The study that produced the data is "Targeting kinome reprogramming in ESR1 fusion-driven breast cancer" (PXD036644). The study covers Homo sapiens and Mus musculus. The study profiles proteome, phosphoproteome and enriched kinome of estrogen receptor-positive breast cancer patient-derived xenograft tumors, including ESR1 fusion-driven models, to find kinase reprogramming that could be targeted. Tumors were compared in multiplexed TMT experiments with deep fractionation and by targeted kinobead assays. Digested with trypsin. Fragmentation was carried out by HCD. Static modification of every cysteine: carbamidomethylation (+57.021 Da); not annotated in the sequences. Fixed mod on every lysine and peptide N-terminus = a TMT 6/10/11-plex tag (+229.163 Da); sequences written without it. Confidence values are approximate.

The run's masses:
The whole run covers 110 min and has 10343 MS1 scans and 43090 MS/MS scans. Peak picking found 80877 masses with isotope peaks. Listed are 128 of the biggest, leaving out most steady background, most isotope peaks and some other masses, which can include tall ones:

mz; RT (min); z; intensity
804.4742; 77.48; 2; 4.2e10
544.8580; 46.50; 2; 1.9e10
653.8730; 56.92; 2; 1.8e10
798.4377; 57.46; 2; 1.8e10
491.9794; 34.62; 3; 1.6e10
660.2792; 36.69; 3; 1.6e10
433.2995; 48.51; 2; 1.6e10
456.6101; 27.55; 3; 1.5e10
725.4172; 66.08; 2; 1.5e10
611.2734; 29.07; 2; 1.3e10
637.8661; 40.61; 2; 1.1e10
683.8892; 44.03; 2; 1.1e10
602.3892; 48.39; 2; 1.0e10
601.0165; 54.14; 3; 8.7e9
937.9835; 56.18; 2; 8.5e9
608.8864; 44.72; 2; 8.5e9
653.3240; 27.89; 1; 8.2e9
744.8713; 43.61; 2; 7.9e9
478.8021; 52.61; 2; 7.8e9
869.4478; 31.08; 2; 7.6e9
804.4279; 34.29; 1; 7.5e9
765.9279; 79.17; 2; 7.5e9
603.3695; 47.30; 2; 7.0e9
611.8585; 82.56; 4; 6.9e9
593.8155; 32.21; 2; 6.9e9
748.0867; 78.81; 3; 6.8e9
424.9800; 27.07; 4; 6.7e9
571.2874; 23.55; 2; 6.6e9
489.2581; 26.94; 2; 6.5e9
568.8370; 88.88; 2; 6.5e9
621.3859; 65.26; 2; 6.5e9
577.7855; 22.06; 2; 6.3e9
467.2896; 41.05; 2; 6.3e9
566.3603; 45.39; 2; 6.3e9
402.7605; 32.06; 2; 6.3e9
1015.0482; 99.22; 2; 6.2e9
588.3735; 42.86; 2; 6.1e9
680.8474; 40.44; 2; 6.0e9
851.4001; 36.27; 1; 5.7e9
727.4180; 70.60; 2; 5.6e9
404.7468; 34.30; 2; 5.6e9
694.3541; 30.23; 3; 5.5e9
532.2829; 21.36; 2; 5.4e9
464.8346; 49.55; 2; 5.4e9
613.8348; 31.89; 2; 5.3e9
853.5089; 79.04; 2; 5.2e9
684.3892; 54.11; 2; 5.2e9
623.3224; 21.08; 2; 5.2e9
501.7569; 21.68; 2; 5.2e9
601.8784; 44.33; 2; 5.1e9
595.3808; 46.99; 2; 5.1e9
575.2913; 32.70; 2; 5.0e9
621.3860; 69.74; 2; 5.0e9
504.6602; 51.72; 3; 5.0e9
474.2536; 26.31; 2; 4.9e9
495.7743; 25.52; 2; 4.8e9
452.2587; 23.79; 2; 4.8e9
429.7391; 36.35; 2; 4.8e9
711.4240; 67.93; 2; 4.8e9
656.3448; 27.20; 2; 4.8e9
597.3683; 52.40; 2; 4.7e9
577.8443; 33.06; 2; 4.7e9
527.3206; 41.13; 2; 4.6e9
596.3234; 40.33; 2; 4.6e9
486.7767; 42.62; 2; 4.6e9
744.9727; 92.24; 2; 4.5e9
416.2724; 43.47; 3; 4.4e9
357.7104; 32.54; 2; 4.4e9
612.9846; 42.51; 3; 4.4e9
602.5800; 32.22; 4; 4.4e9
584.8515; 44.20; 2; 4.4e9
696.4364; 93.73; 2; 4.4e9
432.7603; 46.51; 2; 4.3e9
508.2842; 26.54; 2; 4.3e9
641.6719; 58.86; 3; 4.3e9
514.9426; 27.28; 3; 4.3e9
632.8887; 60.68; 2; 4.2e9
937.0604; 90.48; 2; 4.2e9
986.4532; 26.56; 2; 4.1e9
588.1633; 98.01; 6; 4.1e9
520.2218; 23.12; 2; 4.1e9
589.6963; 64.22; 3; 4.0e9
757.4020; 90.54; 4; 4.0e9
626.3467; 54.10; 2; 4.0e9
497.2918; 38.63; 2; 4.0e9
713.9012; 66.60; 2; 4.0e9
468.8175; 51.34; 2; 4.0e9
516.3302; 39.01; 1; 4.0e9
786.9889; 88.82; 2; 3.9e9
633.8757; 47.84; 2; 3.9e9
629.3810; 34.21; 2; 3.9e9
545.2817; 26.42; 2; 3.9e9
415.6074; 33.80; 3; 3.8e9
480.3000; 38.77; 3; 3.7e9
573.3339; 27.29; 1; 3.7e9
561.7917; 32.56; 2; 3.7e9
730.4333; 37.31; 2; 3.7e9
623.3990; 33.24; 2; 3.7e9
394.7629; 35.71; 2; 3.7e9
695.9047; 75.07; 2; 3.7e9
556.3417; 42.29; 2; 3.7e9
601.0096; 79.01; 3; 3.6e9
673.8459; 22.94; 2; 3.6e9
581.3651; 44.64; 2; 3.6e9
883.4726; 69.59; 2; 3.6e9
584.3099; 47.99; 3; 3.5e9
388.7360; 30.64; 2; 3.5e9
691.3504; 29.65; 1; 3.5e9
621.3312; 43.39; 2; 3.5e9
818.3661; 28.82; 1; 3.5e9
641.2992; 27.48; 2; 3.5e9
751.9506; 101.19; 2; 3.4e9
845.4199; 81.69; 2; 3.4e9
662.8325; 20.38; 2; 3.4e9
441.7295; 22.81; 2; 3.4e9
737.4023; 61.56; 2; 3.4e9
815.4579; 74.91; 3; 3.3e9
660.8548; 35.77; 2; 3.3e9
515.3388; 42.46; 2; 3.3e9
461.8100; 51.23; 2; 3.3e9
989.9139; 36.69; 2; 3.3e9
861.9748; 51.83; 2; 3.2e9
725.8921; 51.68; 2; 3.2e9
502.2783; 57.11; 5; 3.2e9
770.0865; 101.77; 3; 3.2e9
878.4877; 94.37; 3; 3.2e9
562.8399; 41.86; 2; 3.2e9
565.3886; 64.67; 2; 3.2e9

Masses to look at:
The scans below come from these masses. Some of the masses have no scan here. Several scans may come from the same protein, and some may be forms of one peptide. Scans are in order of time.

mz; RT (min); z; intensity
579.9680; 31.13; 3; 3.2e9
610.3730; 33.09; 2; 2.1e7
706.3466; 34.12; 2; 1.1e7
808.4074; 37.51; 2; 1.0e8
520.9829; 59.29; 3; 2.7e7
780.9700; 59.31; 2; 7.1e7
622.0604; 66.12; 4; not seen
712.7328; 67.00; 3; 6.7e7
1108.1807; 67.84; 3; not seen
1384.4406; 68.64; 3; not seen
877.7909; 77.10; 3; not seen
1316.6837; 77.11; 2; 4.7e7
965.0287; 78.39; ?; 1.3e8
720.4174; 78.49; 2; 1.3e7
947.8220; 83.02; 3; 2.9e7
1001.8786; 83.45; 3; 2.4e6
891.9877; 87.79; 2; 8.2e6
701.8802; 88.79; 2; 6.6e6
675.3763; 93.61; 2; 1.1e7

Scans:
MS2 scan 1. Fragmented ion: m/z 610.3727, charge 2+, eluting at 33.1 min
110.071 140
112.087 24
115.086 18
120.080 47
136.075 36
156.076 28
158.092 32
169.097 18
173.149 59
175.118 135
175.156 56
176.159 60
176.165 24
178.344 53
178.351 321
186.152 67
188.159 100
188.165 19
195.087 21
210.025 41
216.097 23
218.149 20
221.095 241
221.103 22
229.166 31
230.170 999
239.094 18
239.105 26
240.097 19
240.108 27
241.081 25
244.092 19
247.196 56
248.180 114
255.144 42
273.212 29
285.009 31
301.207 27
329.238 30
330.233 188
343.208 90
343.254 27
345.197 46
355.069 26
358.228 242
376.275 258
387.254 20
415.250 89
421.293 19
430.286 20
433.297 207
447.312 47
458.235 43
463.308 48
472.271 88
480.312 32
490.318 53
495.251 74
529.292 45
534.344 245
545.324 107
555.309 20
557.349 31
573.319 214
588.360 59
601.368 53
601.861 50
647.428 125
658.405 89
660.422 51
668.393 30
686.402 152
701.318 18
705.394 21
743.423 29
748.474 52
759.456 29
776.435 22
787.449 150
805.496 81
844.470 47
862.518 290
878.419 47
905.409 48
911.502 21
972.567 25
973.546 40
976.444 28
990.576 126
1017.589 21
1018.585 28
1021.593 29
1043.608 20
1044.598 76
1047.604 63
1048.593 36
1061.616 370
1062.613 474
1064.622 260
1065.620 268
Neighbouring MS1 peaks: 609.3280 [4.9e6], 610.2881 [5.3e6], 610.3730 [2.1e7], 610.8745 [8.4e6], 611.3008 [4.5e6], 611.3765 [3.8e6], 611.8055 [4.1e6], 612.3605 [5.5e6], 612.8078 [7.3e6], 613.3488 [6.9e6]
Best match: QGGTLTGK
Conf.: very high, 99%
Other contenders: none found
Identified fragments:
m/z 216.097: GGT internal
m/z 230.170: intact tag
m/z 330.233: a1
m/z 358.228: b1
m/z 376.275: y1
m/z 387.254: a2
m/z 415.250: b2
m/z 433.297: y2
m/z 472.271: b3
m/z 534.344: y3
m/z 545.324: a4
m/z 555.309: b4-H2O
m/z 573.319: b4
m/z 601.368: p-H2O^2+
m/z 601.861: p-NH3^2+
m/z 647.428: y4
m/z 658.405: a5
m/z 668.393: b5-H2O
m/z 686.402: b5
m/z 748.474: y5
m/z 759.456: a6
m/z 787.449: b6
m/z 805.496: y6
m/z 844.470: b7
m/z 862.518: y7

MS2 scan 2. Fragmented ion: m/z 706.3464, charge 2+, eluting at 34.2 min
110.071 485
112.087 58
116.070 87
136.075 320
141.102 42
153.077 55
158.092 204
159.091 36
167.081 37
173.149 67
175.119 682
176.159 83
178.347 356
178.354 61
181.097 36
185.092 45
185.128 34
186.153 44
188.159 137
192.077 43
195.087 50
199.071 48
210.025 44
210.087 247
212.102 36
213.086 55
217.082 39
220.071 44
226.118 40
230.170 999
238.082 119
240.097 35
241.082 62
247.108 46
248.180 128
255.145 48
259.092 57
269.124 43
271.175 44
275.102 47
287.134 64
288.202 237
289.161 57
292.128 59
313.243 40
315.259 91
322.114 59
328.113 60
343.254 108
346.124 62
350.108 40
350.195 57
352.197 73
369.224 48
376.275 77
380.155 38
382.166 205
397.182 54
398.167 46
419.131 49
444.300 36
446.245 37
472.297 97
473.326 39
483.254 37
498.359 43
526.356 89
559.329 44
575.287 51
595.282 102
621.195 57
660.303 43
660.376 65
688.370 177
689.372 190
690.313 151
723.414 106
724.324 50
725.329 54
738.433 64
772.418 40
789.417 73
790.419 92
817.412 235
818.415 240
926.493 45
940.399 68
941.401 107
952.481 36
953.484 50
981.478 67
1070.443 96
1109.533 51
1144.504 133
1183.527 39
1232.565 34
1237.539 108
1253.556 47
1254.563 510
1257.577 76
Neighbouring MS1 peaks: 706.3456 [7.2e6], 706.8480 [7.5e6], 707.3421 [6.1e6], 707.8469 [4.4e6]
Best match: LESEEYQER
Conf.: very high, 99%
Other contenders: none found
Identified fragments:
m/z 112.087: imm. R-NH3
m/z 136.075: imm. Y
m/z 158.092: y1-NH3
m/z 175.119: y1
m/z 230.170: intact tag
m/z 287.134: y2-NH3
m/z 315.259: a1
m/z 328.113: ESE-H2O internal
m/z 343.254: b1
m/z 346.124: ESE internal
m/z 444.300: a2
m/z 472.297: b2
m/z 559.329: b3
m/z 595.282: y4
m/z 660.376: a4
m/z 688.370: b4
m/z 724.324: y5
m/z 789.417: a5
m/z 817.412: b5
m/z 818.415: b5 M+1
m/z 940.399: y7

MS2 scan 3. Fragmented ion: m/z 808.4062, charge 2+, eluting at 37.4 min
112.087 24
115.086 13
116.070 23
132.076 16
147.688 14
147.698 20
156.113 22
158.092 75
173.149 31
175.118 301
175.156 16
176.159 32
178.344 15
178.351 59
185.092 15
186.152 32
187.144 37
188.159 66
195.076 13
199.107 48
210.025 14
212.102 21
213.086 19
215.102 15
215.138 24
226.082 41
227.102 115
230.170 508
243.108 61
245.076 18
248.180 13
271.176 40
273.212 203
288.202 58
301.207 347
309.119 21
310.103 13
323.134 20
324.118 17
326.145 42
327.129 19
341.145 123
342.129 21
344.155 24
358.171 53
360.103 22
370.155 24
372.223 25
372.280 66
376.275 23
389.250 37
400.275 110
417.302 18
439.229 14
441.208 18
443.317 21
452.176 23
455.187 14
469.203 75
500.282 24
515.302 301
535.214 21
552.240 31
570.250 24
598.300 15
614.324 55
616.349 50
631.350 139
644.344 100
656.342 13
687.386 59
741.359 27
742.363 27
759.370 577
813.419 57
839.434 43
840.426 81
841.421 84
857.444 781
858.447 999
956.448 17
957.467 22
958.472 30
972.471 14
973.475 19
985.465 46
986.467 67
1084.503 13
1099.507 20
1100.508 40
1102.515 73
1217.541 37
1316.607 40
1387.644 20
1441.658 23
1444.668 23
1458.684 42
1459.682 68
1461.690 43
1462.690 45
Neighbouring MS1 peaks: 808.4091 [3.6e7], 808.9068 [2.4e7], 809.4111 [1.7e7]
Best match: AVDEDPENQTLR
Conf.: very high, 99%
Other contenders: none found
Identified fragments:
m/z 112.087: imm. R-NH3
m/z 158.092: y1-NH3
m/z 175.118: y1
m/z 185.092: DP-CO internal
m/z 187.144: TL-CO internal
m/z 199.107: PE-CO internal
m/z 213.086: DP internal
m/z 215.102: VD internal
m/z 215.138: TL internal
m/z 227.102: PE internal
m/z 230.170: intact tag
m/z 243.108: NQ internal
m/z 245.076: DE internal
m/z 271.176: y2-NH3
m/z 273.212: a1
m/z 288.202: y2
m/z 301.207: b1
m/z 323.134: PEN-H2O internal
m/z 324.118: EDP-H2O internal
m/z 326.145: NQT-H2O internal
m/z 341.145: PEN internal
m/z 342.129: EDP internal
m/z 344.155: NQT internal
m/z 360.103: DED internal
m/z 372.223: y3-NH3
m/z 372.280: a2
m/z 389.250: y3
m/z 400.275: b2
m/z 469.203: PENQ internal
m/z 500.282: y4-NH3
m/z 515.302: b3
m/z 570.250: PENQT internal
m/z 614.324: y5-NH3
m/z 616.349: a4
m/z 631.350: y5
m/z 644.344: b4
m/z 741.359: b5-H2O
m/z 759.370: b5
m/z 839.434: y7-H2O
m/z 840.426: y7-NH3
m/z 857.444: y7
m/z 957.467: a7
m/z 972.471: y8
m/z 985.465: b7
m/z 1099.507: b8

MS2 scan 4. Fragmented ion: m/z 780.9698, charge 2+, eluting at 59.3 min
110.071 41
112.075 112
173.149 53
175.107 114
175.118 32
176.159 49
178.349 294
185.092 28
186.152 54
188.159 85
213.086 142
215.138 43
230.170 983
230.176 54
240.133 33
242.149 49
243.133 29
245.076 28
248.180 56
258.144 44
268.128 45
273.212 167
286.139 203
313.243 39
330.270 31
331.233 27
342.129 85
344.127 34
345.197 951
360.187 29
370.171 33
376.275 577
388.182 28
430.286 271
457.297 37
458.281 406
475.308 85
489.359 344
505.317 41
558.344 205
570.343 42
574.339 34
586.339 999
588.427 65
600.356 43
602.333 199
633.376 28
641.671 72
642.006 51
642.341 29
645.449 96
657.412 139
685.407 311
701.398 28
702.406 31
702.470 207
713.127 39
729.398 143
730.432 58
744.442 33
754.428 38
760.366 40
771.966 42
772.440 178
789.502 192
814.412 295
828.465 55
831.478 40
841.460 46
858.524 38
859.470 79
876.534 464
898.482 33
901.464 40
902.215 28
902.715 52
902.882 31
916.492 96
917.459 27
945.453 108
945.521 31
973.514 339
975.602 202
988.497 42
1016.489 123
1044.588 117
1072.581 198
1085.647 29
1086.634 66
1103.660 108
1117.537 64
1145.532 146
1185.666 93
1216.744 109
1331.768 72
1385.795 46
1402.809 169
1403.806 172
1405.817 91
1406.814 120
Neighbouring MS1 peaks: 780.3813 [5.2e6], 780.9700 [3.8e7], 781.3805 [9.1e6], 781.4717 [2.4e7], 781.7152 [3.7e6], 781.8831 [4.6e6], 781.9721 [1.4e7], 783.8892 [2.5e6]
Best match: DIQVSSGGVLK
Conf.: very high, 99%
Other contenders: none found
Identified fragments:
m/z 230.170: intact tag
m/z 242.149: IQ internal
m/z 345.197: b1
m/z 376.275: y1
m/z 430.286: a2
m/z 458.281: b2
m/z 489.359: y2
m/z 558.344: a3
m/z 586.339: b3
m/z 588.427: y3
m/z 600.356: y10-NH3^2+
m/z 645.449: y4
m/z 657.412: a4
m/z 685.407: b4
m/z 702.470: y5
m/z 744.442: a5
m/z 754.428: b5-H2O
m/z 771.966: p-H2O^2+
m/z 772.440: b5
m/z 789.502: y6
m/z 831.478: a6
m/z 841.460: b6-H2O
m/z 858.524: y7-H2O
m/z 859.470: b6
m/z 876.534: y7
m/z 898.482: b7-H2O
m/z 916.492: b7
m/z 945.521: a8
m/z 973.514: b8
m/z 975.602: y8
m/z 1044.588: a9
m/z 1072.581: b9
m/z 1085.647: y9-H2O
m/z 1086.634: y9-NH3
m/z 1103.660: y9
m/z 1185.666: b10
m/z 1216.744: y10

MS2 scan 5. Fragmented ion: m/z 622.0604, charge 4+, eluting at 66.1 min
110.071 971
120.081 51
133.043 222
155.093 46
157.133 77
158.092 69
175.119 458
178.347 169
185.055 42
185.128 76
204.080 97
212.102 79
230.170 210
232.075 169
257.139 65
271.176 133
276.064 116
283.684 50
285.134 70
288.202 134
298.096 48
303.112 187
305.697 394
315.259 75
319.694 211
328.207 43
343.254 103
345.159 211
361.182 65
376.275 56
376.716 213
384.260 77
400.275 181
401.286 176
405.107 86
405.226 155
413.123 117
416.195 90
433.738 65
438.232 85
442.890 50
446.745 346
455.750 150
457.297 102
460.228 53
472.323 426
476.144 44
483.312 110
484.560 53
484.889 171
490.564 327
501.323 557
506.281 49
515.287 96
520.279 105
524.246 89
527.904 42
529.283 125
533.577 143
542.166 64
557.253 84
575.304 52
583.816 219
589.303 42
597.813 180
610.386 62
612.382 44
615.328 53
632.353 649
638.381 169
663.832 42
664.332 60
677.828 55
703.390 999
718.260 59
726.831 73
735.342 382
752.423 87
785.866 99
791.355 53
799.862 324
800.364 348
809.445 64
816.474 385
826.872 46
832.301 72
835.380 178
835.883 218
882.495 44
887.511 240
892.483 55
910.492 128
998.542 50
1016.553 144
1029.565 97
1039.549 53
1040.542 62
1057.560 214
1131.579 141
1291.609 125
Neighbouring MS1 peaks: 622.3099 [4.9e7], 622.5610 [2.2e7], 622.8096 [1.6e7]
Best match: IGTHNGTFHCDEALACALLR
Conf.: very high, 99%
Other contenders: none found
Identified fragments:
m/z 110.071: imm. H
m/z 120.081: imm. F
m/z 133.043: imm. C(cam)
m/z 157.133: AL-CO internal
m/z 158.092: y1-NH3
m/z 175.119: y1
m/z 185.128: AL internal
m/z 204.080: AC-CO internal
m/z 230.170: intact tag
m/z 232.075: AC internal
m/z 257.139: FH-CO internal
m/z 271.176: y2-NH3
m/z 276.064: CD internal
m/z 285.134: FH internal
m/z 288.202: y2
m/z 298.096: HC internal
m/z 303.112: ACA internal
m/z 315.259: a1
m/z 319.694: b4^2+
m/z 343.254: b1
m/z 345.159: LAC internal
m/z 376.716: b5^2+
m/z 384.260: y3-NH3
m/z 400.275: b2
m/z 401.286: y3
m/z 405.107: CDE internal
m/z 405.226: b6^2+
m/z 413.123: HCD internal
m/z 416.195: ALAC internal
m/z 446.745: b7-H2O^2+
m/z 455.750: b7^2+
m/z 472.323: y4
m/z 476.144: CDEA internal
m/z 483.312: b3-H2O
m/z 490.564: b11^3+
m/z 501.323: b3
m/z 520.279: b8-H2O^2+
m/z 529.283: b8^2+
m/z 533.577: b12^3+
m/z 542.166: HCDE internal
m/z 557.253: b13^3+
m/z 589.303: b9-NH3^2+
m/z 597.813: b9^2+
m/z 610.386: a4
m/z 615.328: y5-NH3
m/z 632.353: y5
m/z 638.381: b4
m/z 677.828: b10^2+
m/z 703.390: y6
m/z 726.831: b11-NH3^2+
m/z 735.342: b11^2+
m/z 752.423: b5
m/z 791.355: b12-NH3^2+
m/z 799.862: b12^2+
m/z 800.364: b12^2+ M+1
m/z 809.445: b6
m/z 816.474: y7
m/z 826.872: b13-NH3^2+
m/z 835.380: b13^2+
m/z 835.883: b13^2+ M+1
m/z 882.495: a7
m/z 887.511: y8
m/z 892.483: b7-H2O
m/z 910.492: b7
m/z 998.542: y9-H2O
m/z 1016.553: y9
m/z 1029.565: a8
m/z 1039.549: b8-H2O
m/z 1040.542: b8-NH3
m/z 1057.560: b8
m/z 1131.579: y10
m/z 1291.609: y11

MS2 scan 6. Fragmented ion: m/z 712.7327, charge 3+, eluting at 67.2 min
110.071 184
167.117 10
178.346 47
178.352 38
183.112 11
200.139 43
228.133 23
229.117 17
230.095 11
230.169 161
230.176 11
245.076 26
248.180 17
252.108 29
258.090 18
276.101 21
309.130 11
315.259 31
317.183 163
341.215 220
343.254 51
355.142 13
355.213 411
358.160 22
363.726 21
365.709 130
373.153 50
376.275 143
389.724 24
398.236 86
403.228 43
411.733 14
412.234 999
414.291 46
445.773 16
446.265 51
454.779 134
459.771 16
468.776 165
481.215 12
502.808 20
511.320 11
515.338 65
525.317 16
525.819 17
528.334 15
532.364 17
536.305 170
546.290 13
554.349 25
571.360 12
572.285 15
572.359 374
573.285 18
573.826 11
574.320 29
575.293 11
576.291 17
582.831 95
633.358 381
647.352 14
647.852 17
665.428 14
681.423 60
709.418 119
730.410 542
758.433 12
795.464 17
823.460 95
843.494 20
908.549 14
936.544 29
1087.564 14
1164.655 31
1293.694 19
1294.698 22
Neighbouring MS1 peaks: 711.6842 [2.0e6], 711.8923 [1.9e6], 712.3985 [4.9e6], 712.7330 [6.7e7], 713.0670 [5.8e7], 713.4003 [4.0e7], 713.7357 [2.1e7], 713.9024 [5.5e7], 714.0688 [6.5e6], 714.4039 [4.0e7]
Best match: IATGHNIIDELPPCK
Conf.: very high, 99%
Other contenders: none found
Identified fragments:
m/z 110.071: imm. H
m/z 200.139: NI-CO internal
m/z 228.133: NI internal
m/z 229.117: ID internal
m/z 230.095: PC-CO internal
m/z 230.169: intact tag
m/z 245.076: DE internal
m/z 252.108: HN internal
m/z 258.090: PC internal
m/z 309.130: GHN internal
m/z 315.259: a1
m/z 317.183: y3^2+
m/z 341.215: NII internal
m/z 343.254: b1
m/z 355.142: PPC internal
m/z 355.213: b5^2+
m/z 358.160: IDE internal
m/z 365.709: y4^2+
m/z 376.275: y1
m/z 403.228: b6-H2O^2+
m/z 412.234: b6^2+
m/z 414.291: b2
m/z 459.771: b7-H2O^2+
m/z 468.776: b7^2+
m/z 515.338: b3
m/z 525.317: b8^2+
m/z 525.819: b8^2+ M+1
m/z 536.305: y2
m/z 554.349: b4-H2O
m/z 572.359: b4
m/z 573.826: b9-H2O^2+
m/z 574.320: b9-NH3^2+
m/z 582.831: b9^2+
m/z 633.358: y3
m/z 647.352: b10^2+
m/z 647.852: b10^2+ M+1
m/z 681.423: a5
m/z 709.418: b5
m/z 730.410: y4
m/z 795.464: a6
m/z 823.460: b6
m/z 843.494: y5
m/z 908.549: a7
m/z 936.544: b7
m/z 1087.564: y7
m/z 1164.655: b9
m/z 1293.694: b10
m/z 1294.698: b10 M+1

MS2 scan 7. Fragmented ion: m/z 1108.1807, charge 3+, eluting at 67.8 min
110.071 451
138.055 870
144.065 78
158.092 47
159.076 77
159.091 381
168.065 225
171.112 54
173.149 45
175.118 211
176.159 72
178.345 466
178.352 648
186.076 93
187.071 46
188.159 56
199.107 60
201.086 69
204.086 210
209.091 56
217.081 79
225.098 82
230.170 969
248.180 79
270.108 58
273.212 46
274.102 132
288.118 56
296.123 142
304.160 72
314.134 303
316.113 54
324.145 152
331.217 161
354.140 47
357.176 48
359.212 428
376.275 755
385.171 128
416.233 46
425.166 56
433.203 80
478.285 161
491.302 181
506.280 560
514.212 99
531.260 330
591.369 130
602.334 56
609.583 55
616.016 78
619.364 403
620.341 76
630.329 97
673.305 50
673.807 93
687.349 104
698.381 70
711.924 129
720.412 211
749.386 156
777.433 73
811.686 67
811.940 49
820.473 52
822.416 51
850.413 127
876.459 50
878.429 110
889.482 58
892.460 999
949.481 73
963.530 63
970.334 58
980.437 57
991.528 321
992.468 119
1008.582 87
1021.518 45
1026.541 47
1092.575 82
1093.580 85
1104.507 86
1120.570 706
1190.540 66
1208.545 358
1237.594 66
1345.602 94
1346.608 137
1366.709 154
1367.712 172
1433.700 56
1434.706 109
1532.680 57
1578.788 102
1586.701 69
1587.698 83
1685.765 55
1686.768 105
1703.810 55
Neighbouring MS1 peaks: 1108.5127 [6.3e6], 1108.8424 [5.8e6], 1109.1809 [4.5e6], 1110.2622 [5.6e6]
Best match: EFITGDVEPTDAESAWHSENEEEDK
Conf.: very high, 99%
Other contenders: none found
Identified fragments:
m/z 110.071: imm. H
m/z 159.076: TG internal
m/z 159.091: imm. W
m/z 171.112: PT-CO internal
m/z 187.071: DA internal
m/z 199.107: PT internal
m/z 201.086: AE internal
m/z 217.081: TD internal
m/z 225.098: HS internal
m/z 230.170: intact tag
m/z 270.108: TDA-H2O internal
m/z 274.102: TGD internal
m/z 288.118: TDA internal
m/z 296.123: PTD-H2O internal
m/z 314.134: PTD internal
m/z 316.113: DAE internal
m/z 324.145: WH internal
m/z 331.217: a1
m/z 354.140: HSE internal
m/z 359.212: b1
m/z 376.275: y1
m/z 385.171: PTDA internal
m/z 478.285: a2
m/z 491.302: y2
m/z 506.280: b2
m/z 514.212: PTDAE internal
m/z 591.369: a3
m/z 602.334: y3-H2O
m/z 619.364: b3
m/z 620.341: y3
m/z 673.305: y9^2+
m/z 720.412: b4
m/z 749.386: y4
m/z 777.433: b5
m/z 878.429: y5
m/z 892.460: b6
m/z 963.530: a7
m/z 991.528: b7
m/z 992.468: y6
m/z 1092.575: a8
m/z 1093.580: a8 M+1
m/z 1120.570: b8
m/z 1190.540: y8-H2O
m/z 1208.545: y8
m/z 1345.602: y9
m/z 1346.608: y9 M+1
m/z 1433.700: b11

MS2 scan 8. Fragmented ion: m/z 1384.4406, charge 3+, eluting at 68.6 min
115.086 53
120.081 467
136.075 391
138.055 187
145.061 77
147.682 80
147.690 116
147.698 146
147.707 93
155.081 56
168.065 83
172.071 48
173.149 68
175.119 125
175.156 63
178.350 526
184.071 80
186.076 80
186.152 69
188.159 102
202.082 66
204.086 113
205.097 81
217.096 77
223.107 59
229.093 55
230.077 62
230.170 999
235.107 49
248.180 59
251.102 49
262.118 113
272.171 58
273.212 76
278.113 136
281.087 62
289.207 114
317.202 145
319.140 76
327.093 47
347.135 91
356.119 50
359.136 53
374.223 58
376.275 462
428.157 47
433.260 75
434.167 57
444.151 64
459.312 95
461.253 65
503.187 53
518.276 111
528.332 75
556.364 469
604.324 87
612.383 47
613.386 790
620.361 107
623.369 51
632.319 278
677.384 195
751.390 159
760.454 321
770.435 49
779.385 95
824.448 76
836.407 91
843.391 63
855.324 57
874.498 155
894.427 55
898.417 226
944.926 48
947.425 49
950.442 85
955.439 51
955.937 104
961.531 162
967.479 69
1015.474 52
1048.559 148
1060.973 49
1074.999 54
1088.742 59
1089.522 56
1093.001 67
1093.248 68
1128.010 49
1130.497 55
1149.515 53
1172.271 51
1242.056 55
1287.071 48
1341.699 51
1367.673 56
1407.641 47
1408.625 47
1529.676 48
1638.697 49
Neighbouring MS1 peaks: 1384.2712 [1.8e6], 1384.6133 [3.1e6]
Best match: no peptide assigned

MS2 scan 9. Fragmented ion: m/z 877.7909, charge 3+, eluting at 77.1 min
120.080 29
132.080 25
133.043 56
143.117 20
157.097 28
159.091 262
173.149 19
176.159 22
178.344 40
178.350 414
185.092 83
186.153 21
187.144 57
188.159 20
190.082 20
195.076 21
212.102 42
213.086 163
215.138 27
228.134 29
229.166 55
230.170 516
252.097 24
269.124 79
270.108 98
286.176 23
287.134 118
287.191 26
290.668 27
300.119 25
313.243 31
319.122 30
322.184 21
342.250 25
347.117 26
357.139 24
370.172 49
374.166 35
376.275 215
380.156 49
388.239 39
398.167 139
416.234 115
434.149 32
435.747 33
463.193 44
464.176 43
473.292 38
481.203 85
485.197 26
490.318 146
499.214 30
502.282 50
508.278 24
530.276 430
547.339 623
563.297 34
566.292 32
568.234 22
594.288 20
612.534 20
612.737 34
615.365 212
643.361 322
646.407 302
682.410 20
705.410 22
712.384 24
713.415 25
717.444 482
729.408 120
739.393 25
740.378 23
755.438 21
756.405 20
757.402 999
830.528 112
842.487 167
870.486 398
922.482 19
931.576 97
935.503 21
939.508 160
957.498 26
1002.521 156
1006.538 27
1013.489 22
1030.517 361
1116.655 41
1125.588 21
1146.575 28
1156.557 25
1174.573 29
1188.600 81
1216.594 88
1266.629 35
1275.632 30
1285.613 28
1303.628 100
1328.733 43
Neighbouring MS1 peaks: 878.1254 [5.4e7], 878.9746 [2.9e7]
Best match: GENINICWSPDGQTIAVGNK
Conf.: very high, 99%
Other contenders: none found
Identified fragments:
m/z 133.043: imm. C(cam)
m/z 157.097: VG internal
m/z 159.091: imm. W
m/z 185.092: SP internal
m/z 187.144: TI-CO internal
m/z 213.086: PD internal
m/z 215.138: TI internal
m/z 228.134: NI internal
m/z 230.170: intact tag
m/z 269.124: GQT-H2O internal
m/z 270.108: PDG internal
m/z 286.176: TIA internal
m/z 287.134: GQT internal
m/z 287.191: b1
m/z 300.119: SPD internal
m/z 319.122: CW-CO internal
m/z 347.117: CW internal
m/z 357.139: SPDG internal
m/z 376.275: y1
m/z 388.239: a2
m/z 398.167: PDGQ internal
m/z 416.234: b2
m/z 434.149: CWS internal
m/z 473.292: y2-NH3
m/z 490.318: y2
m/z 499.214: PDGQT internal
m/z 502.282: a3
m/z 530.276: b3
m/z 547.339: y3
m/z 615.365: a4
m/z 643.361: b4
m/z 646.407: y4
m/z 717.444: y5
m/z 729.408: a5
m/z 739.393: b5-H2O
m/z 740.378: b5-NH3
m/z 757.402: b5
m/z 830.528: y6
m/z 842.487: a6
m/z 870.486: b6
m/z 931.576: y7
m/z 1002.521: a7
m/z 1013.489: b7-NH3
m/z 1030.517: b7
m/z 1116.655: y9
m/z 1188.600: a8
m/z 1216.594: b8
m/z 1275.632: a9
m/z 1285.613: b9-H2O
m/z 1303.628: b9
m/z 1328.733: y11

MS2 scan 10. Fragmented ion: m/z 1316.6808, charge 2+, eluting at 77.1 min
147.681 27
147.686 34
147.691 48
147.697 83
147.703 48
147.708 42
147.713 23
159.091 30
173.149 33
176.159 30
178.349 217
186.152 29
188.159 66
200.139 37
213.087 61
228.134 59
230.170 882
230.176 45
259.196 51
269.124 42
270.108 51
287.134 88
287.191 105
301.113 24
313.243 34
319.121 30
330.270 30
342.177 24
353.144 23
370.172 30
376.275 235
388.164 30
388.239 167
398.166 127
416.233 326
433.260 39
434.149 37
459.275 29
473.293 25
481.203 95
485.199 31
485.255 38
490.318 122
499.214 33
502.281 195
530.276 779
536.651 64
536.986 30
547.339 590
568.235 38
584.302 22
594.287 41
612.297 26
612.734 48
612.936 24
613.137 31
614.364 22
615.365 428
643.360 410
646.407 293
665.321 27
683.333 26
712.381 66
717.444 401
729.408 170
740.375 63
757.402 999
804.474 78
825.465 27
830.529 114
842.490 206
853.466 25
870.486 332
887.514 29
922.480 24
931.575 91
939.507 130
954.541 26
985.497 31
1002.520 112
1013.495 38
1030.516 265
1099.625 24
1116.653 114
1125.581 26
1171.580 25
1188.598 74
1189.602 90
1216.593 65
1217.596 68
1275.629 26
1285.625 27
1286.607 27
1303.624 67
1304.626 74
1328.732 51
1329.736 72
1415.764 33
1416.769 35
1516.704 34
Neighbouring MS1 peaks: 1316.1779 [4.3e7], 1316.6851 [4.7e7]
Best match: GENINICWSPDGQTIAVGNK selected as M+1
Conf.: very high, 99%
Other contenders: none found
Identified fragments:
m/z 159.091: imm. W
m/z 200.139: NI-CO internal
m/z 213.087: PD internal
m/z 228.134: NI internal
m/z 230.170: intact tag
m/z 259.196: a1
m/z 269.124: GQT-H2O internal
m/z 270.108: PDG internal
m/z 287.134: GQT internal
m/z 287.191: b1
m/z 301.113: DGQ internal
m/z 342.177: NIN internal
m/z 376.275: y1
m/z 388.164: NIC internal
m/z 388.239: a2
m/z 398.166: PDGQ internal
m/z 416.233: b2
m/z 434.149: CWS internal
m/z 473.293: y2-NH3
m/z 490.318: y2
m/z 499.214: PDGQT internal
m/z 502.281: a3
m/z 530.276: b3
m/z 547.339: y3
m/z 612.297: PDGQTI internal
m/z 615.365: a4
m/z 643.360: b4
m/z 646.407: y4
m/z 717.444: y5
m/z 729.408: a5
m/z 740.375: b5-NH3
m/z 757.402: b5
m/z 830.529: y6
m/z 842.490: a6
m/z 853.466: b6-NH3
m/z 870.486: b6
m/z 931.575: y7
m/z 1002.520: a7
m/z 1013.495: b7-NH3
m/z 1030.516: b7
m/z 1099.625: y9-NH3
m/z 1116.653: y9
m/z 1188.598: a8
m/z 1189.602: a8 M+1
m/z 1216.593: b8
m/z 1217.596: b8 M+1
m/z 1275.629: a9
m/z 1285.625: b9-H2O
m/z 1286.607: b9-NH3
m/z 1303.624: b9
m/z 1304.626: b9 M+1
m/z 1328.732: y11
m/z 1329.736: y11 M+1
m/z 1415.764: y12
m/z 1416.769: y12 M+1

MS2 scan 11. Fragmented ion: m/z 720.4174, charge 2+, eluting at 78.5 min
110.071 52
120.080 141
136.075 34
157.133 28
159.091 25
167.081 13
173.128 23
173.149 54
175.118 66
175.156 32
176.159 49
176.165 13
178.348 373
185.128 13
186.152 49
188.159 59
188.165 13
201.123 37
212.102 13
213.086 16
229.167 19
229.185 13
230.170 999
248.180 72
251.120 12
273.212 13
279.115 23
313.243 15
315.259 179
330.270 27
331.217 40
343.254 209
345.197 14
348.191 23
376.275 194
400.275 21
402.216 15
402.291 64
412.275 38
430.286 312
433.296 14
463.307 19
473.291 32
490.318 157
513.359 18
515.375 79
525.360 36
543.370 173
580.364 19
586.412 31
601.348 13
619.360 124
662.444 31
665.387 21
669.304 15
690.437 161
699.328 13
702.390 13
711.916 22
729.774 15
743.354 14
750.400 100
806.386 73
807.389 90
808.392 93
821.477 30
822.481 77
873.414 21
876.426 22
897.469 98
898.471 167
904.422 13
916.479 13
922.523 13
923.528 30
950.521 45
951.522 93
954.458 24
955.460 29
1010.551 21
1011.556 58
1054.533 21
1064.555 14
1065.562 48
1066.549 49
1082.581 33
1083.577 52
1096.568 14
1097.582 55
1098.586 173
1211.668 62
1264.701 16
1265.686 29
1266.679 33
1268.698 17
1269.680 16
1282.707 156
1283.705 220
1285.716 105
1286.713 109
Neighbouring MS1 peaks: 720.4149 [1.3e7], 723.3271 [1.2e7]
Best match: LSIFMENK
Conf.: very high, 99%
Other contenders: none found
Identified fragments:
m/z 120.080: imm. F
m/z 230.170: intact tag
m/z 315.259: a1
m/z 343.254: b1
m/z 348.191: SIF internal
m/z 376.275: y1
m/z 402.291: a2
m/z 412.275: b2-H2O
m/z 430.286: b2
m/z 473.291: y2-NH3
m/z 490.318: y2
m/z 515.375: a3
m/z 525.360: b3-H2O
m/z 543.370: b3
m/z 601.348: y3-H2O
m/z 619.360: y3
m/z 662.444: a4
m/z 690.437: b4
m/z 750.400: y4
m/z 821.477: b5
m/z 897.469: y5
m/z 922.523: a6
m/z 950.521: b6
m/z 1010.551: y6
m/z 1064.555: b7
m/z 1097.582: y7

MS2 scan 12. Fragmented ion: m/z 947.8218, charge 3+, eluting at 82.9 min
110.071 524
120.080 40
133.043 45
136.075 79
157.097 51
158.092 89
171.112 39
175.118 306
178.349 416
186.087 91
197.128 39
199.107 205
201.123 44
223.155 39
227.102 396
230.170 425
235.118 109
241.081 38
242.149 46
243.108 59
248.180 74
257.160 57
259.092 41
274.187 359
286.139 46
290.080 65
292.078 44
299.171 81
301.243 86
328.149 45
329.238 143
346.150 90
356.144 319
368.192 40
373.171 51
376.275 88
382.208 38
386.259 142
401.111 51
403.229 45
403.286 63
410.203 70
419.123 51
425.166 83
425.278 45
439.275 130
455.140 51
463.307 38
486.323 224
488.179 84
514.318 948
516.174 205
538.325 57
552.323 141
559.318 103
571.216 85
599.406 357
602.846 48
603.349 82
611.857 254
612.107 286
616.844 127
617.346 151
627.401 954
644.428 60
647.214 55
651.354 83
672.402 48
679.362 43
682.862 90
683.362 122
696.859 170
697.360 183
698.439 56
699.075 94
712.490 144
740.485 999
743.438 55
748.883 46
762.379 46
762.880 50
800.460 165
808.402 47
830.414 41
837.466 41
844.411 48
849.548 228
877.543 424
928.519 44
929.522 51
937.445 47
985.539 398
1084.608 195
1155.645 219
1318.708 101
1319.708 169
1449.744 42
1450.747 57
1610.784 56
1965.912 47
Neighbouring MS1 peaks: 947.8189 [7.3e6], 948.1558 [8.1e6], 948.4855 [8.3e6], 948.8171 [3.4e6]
Best match: VGQILHPEECMYAVGQGALGVEVR
Conf.: very high, 99%
Other contenders: none found
Identified fragments:
m/z 110.071: imm. H
m/z 133.043: imm. C(cam)
m/z 136.075: imm. Y
m/z 157.097: VG internal
m/z 158.092: y1-NH3
m/z 171.112: AV internal
m/z 175.118: y1
m/z 186.087: GQ internal
m/z 199.107: PE-CO internal
m/z 227.102: PE internal
m/z 230.170: intact tag
m/z 235.118: HP internal
m/z 241.081: EE-H2O internal
m/z 242.149: QI internal
m/z 243.108: GQG internal
m/z 257.160: y2-NH3
m/z 259.092: EE internal
m/z 274.187: y2
m/z 286.139: GVE internal
m/z 290.080: EC internal
m/z 292.078: CM internal
m/z 299.171: GQI internal
m/z 301.243: a1
m/z 329.238: b1
m/z 356.144: PEE internal
m/z 386.259: b2
m/z 401.111: EEC-H2O internal
m/z 403.229: y3
m/z 419.123: EEC internal
m/z 439.275: b6^2+
m/z 455.140: CMY internal
m/z 486.323: a3
m/z 514.318: b3
m/z 516.174: PEEC internal
m/z 552.323: b8^2+
m/z 559.318: y5
m/z 599.406: a4
m/z 616.844: b9^2+
m/z 617.346: b9^2+ M+1
m/z 627.401: b4
m/z 647.214: PEECM internal
m/z 672.402: y6
m/z 696.859: b10^2+
m/z 697.360: b10^2+ M+1
m/z 712.490: a5
m/z 740.485: b5
m/z 743.438: y7
m/z 762.379: b11^2+
m/z 762.880: b11^2+ M+1
m/z 800.460: y8
m/z 849.548: a6
m/z 877.543: b6
m/z 928.519: y9
m/z 929.522: y9 M+1
m/z 985.539: y10
m/z 1084.608: y11
m/z 1155.645: y12
m/z 1318.708: y13
m/z 1449.744: y14
m/z 1450.747: y14 M+1

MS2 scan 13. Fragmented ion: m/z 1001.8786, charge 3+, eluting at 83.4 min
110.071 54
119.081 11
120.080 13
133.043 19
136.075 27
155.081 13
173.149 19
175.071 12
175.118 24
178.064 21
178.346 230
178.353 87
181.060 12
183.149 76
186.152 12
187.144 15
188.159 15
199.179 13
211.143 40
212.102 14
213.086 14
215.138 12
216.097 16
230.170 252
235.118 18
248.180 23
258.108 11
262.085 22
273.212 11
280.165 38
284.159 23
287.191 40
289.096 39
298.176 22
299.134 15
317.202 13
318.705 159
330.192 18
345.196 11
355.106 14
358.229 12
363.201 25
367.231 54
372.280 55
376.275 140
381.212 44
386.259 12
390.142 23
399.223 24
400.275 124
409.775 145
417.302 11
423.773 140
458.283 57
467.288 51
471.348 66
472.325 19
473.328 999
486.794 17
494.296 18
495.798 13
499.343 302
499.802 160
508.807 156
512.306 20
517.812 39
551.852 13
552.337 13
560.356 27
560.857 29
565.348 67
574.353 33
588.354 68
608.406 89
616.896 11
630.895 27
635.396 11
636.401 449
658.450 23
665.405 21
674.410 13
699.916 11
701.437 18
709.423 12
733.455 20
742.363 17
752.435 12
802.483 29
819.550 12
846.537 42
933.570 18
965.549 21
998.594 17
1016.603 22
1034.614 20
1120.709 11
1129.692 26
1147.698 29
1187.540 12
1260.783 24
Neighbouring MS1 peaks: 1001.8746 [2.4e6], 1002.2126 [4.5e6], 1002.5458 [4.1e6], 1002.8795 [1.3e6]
Best match: GLVHPLSTLISSSQTCQYTLDPK
Conf.: very high, 99%
Other contenders: none found
Identified fragments:
m/z 110.071: imm. H
m/z 133.043: imm. C(cam)
m/z 136.075: imm. Y
m/z 175.071: SS internal
m/z 183.149: PL-CO internal
m/z 187.144: TL-CO internal
m/z 211.143: PL internal
m/z 213.086: DP internal
m/z 215.138: TL internal
m/z 216.097: SQ internal
m/z 230.170: intact tag
m/z 235.118: HP internal
m/z 262.085: TC internal
m/z 280.165: PLS-H2O internal
m/z 287.191: b1
m/z 289.096: CQ internal
m/z 298.176: PLS internal
m/z 318.705: b4^2+
m/z 358.229: b5-H2O^2+
m/z 367.231: b5^2+
m/z 372.280: a2
m/z 376.275: y1
m/z 390.142: QTC internal
m/z 399.223: PLST internal
m/z 400.275: b2
m/z 423.773: b6^2+
m/z 458.283: b7-H2O^2+
m/z 467.288: b7^2+
m/z 471.348: a3
m/z 473.328: y2
m/z 499.343: b3
m/z 508.807: b8-H2O^2+
m/z 512.306: PLSTL internal
m/z 517.812: b8^2+
m/z 565.348: b9-H2O^2+
m/z 574.353: b9^2+
m/z 588.354: y3
m/z 608.406: a4
m/z 630.895: b10^2+
m/z 636.401: b4
m/z 665.405: b11-H2O^2+
m/z 674.410: b11^2+
m/z 701.437: y4
m/z 733.455: b5
m/z 752.435: b13-H2O^2+
m/z 802.483: y5
m/z 846.537: b6
m/z 933.570: b7
m/z 965.549: y6
m/z 1016.603: b8-H2O
m/z 1034.614: b8
m/z 1129.692: b9-H2O
m/z 1147.698: b9
m/z 1260.783: b10

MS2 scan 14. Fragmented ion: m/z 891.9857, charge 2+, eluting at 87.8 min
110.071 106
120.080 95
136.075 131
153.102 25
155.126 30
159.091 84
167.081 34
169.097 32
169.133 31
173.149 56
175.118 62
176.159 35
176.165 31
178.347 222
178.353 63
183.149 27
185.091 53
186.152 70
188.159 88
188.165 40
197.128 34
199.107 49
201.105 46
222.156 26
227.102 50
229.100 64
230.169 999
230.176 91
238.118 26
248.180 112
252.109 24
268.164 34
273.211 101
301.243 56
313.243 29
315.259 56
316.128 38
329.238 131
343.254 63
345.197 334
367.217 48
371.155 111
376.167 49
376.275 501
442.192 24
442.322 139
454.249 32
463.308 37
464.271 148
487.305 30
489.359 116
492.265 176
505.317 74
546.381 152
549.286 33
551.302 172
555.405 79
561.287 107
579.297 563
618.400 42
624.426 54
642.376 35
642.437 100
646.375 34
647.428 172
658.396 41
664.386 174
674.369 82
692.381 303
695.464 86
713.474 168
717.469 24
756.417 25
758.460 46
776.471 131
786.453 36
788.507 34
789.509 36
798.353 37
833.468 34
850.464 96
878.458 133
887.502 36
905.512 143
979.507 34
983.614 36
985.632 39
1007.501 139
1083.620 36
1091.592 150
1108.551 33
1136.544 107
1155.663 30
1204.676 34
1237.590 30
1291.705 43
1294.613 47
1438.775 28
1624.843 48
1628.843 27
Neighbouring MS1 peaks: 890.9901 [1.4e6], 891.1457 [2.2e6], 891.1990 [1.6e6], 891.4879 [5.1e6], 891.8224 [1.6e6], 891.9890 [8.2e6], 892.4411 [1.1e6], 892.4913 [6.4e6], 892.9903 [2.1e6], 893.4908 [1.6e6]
Best match: DFSIWEETGLK
Conf.: very high, 99%
Other contenders: none found
Identified fragments:
m/z 120.080: imm. F
m/z 159.091: imm. W
m/z 230.169: intact tag
m/z 316.128: WE internal
m/z 345.197: b1
m/z 376.275: y1
m/z 464.271: a2
m/z 489.359: y2
m/z 492.265: b2
m/z 546.381: y3
m/z 551.302: a3
m/z 561.287: b3-H2O
m/z 579.297: b3
m/z 647.428: y4
m/z 664.386: a4
m/z 674.369: b4-H2O
m/z 692.381: b4
m/z 758.460: y5-H2O
m/z 776.471: y5
m/z 850.464: a5
m/z 878.458: b5
m/z 887.502: y6-H2O
m/z 905.512: y6
m/z 979.507: a6
m/z 1007.501: b6
m/z 1091.592: y7
m/z 1108.551: a7
m/z 1136.544: b7
m/z 1204.676: y8
m/z 1237.590: b8
m/z 1291.705: y9
m/z 1294.613: b9
m/z 1438.775: y10

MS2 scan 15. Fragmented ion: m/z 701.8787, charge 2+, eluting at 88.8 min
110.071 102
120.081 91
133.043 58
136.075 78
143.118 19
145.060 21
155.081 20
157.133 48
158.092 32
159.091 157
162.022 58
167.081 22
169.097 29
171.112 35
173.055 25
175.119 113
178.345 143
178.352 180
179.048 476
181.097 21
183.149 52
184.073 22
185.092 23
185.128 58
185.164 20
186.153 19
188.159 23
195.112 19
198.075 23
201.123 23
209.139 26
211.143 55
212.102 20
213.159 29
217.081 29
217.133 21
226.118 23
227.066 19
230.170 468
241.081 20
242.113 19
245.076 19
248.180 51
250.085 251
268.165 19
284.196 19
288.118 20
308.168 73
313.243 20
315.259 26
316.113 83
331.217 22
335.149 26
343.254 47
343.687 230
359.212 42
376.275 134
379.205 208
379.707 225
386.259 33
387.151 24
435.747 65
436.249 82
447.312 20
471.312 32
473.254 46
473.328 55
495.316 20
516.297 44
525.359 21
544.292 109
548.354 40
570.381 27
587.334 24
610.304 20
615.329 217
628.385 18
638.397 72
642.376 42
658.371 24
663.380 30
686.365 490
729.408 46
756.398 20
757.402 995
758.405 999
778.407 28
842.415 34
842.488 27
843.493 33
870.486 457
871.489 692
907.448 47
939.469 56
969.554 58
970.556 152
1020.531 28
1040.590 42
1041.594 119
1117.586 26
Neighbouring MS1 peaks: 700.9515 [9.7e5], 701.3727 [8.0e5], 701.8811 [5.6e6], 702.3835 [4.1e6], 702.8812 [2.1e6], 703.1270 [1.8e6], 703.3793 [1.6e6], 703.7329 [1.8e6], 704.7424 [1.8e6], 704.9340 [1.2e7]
Best match: ENAAAALVALAC
Conf.: very high, 99%
Other contenders: none found
Identified fragments:
m/z 133.043: imm. C(cam)
m/z 179.048: y1
m/z 230.170: intact tag
m/z 250.085: y2
m/z 284.196: ALV internal
m/z 331.217: a1
m/z 359.212: b1
m/z 473.254: b2
m/z 516.297: a3
m/z 544.292: b3
m/z 587.334: a4
m/z 615.329: b4
m/z 658.371: a5
m/z 686.365: b5
m/z 729.408: a6
m/z 757.402: b6
m/z 842.488: a7
m/z 870.486: b7
m/z 969.554: b8
m/z 1040.590: b9

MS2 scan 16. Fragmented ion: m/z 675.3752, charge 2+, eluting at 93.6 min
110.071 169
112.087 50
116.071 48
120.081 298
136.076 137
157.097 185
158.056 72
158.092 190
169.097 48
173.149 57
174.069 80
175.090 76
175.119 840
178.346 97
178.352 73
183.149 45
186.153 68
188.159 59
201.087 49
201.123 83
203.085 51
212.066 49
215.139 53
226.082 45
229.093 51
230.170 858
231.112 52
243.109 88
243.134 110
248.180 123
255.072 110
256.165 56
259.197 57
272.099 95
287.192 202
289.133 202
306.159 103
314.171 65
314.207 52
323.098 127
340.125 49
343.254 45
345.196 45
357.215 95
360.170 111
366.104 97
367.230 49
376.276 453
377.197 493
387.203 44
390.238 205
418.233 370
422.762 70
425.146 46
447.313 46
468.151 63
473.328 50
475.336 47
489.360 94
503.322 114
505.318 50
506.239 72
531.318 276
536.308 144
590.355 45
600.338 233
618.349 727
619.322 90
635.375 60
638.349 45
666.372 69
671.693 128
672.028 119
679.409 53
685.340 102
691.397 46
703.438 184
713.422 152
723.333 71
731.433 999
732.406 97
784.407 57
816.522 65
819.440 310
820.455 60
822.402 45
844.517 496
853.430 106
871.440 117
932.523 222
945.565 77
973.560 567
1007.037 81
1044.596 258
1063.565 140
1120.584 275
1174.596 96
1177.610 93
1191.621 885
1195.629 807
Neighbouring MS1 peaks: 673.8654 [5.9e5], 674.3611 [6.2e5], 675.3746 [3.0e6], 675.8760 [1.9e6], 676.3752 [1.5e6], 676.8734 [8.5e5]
Best match: GMISLLEAMR
Conf.: very high, 99%
Other contenders: none found
Identified fragments:
m/z 112.087: imm. R-NH3
m/z 158.092: y1-NH3
m/z 175.090: AM-CO internal
m/z 175.119: y1
m/z 201.087: EA internal
m/z 201.123: IS internal
m/z 203.085: AM internal
m/z 215.139: LE-CO internal
m/z 230.170: intact tag
m/z 243.134: LE internal
m/z 259.197: a1
m/z 287.192: b1
m/z 289.133: y2-NH3
m/z 306.159: y2
m/z 314.171: LEA internal
m/z 314.207: ISL internal
m/z 360.170: y3-NH3
m/z 377.197: y3
m/z 390.238: a2
m/z 418.233: b2
m/z 503.322: a3
m/z 506.239: y4
m/z 531.318: b3
m/z 590.355: a4
m/z 600.338: b4-H2O
m/z 618.349: b4
m/z 619.322: y5
m/z 666.372: p-H2O^2+
m/z 703.438: a5
m/z 713.422: b5-H2O
m/z 731.433: b5
m/z 732.406: y6
m/z 816.522: a6
m/z 819.440: y7
m/z 844.517: b6
m/z 932.523: y8
m/z 945.565: a7
m/z 973.560: b7
m/z 1044.596: b8
m/z 1063.565: y9

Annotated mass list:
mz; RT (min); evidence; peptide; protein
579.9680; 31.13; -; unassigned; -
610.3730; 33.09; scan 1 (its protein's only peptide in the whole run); QGGTLTGK; HDAC5 (rests on one peptide)
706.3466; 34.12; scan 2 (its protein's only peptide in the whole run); LESEEYQER; MRPS18B (rests on one peptide)
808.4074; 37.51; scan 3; AVDEDPENQTLR; KIFAP3
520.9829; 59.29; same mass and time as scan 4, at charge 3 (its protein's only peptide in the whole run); DIQVSSGGVLK; Entpd1 (rests on one peptide)
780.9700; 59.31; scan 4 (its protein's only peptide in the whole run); DIQVSSGGVLK; Entpd1 (rests on one peptide)
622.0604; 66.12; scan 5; IGTHNGTFHCDEALACALLR; MYG1
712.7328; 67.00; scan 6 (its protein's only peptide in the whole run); IATGHNIIDELPPCK; SYPL1 (rests on one peptide)
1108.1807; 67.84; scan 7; EFITGDVEPTDAESAWHSENEEEDK; Nap1l4
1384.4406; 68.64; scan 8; unassigned; -
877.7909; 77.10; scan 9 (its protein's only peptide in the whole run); GENINICWSPDGQTIAVGNK; THOC3 (rests on one peptide)
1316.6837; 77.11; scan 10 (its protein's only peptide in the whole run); GENINICWSPDGQTIAVGNK selected as M+1; THOC3 (rests on one peptide)
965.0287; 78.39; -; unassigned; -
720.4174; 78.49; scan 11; LSIFMENK; KIFAP3
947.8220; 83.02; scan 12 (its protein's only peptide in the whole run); VGQILHPEECMYAVGQGALGVEVR; HMBS (rests on one peptide)
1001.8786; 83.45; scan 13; GLVHPLSTLISSSQTCQYTLDPK; Apob
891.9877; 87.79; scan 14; DFSIWEETGLK; Apob
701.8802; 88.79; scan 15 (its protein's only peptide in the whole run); ENAAAALVALAC; Hectd4 (rests on one peptide)
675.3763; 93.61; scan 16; GMISLLEAMR; Apob

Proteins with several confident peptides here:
- Scans 3 and 11: 2 peptides of Kinesin-associated protein 3 (KIFAP3, Q92845, Homo sapiens). These scans cover residues 247-258 and 330-337 of its 792 residues.
- Scans 13, 14 and 16: 3 peptides of Apolipoprotein B-100 (Apob, E9Q414, Mus musculus). These scans cover residues 230-252, 2086-2095 and 3143-3153 of its 4505 residues.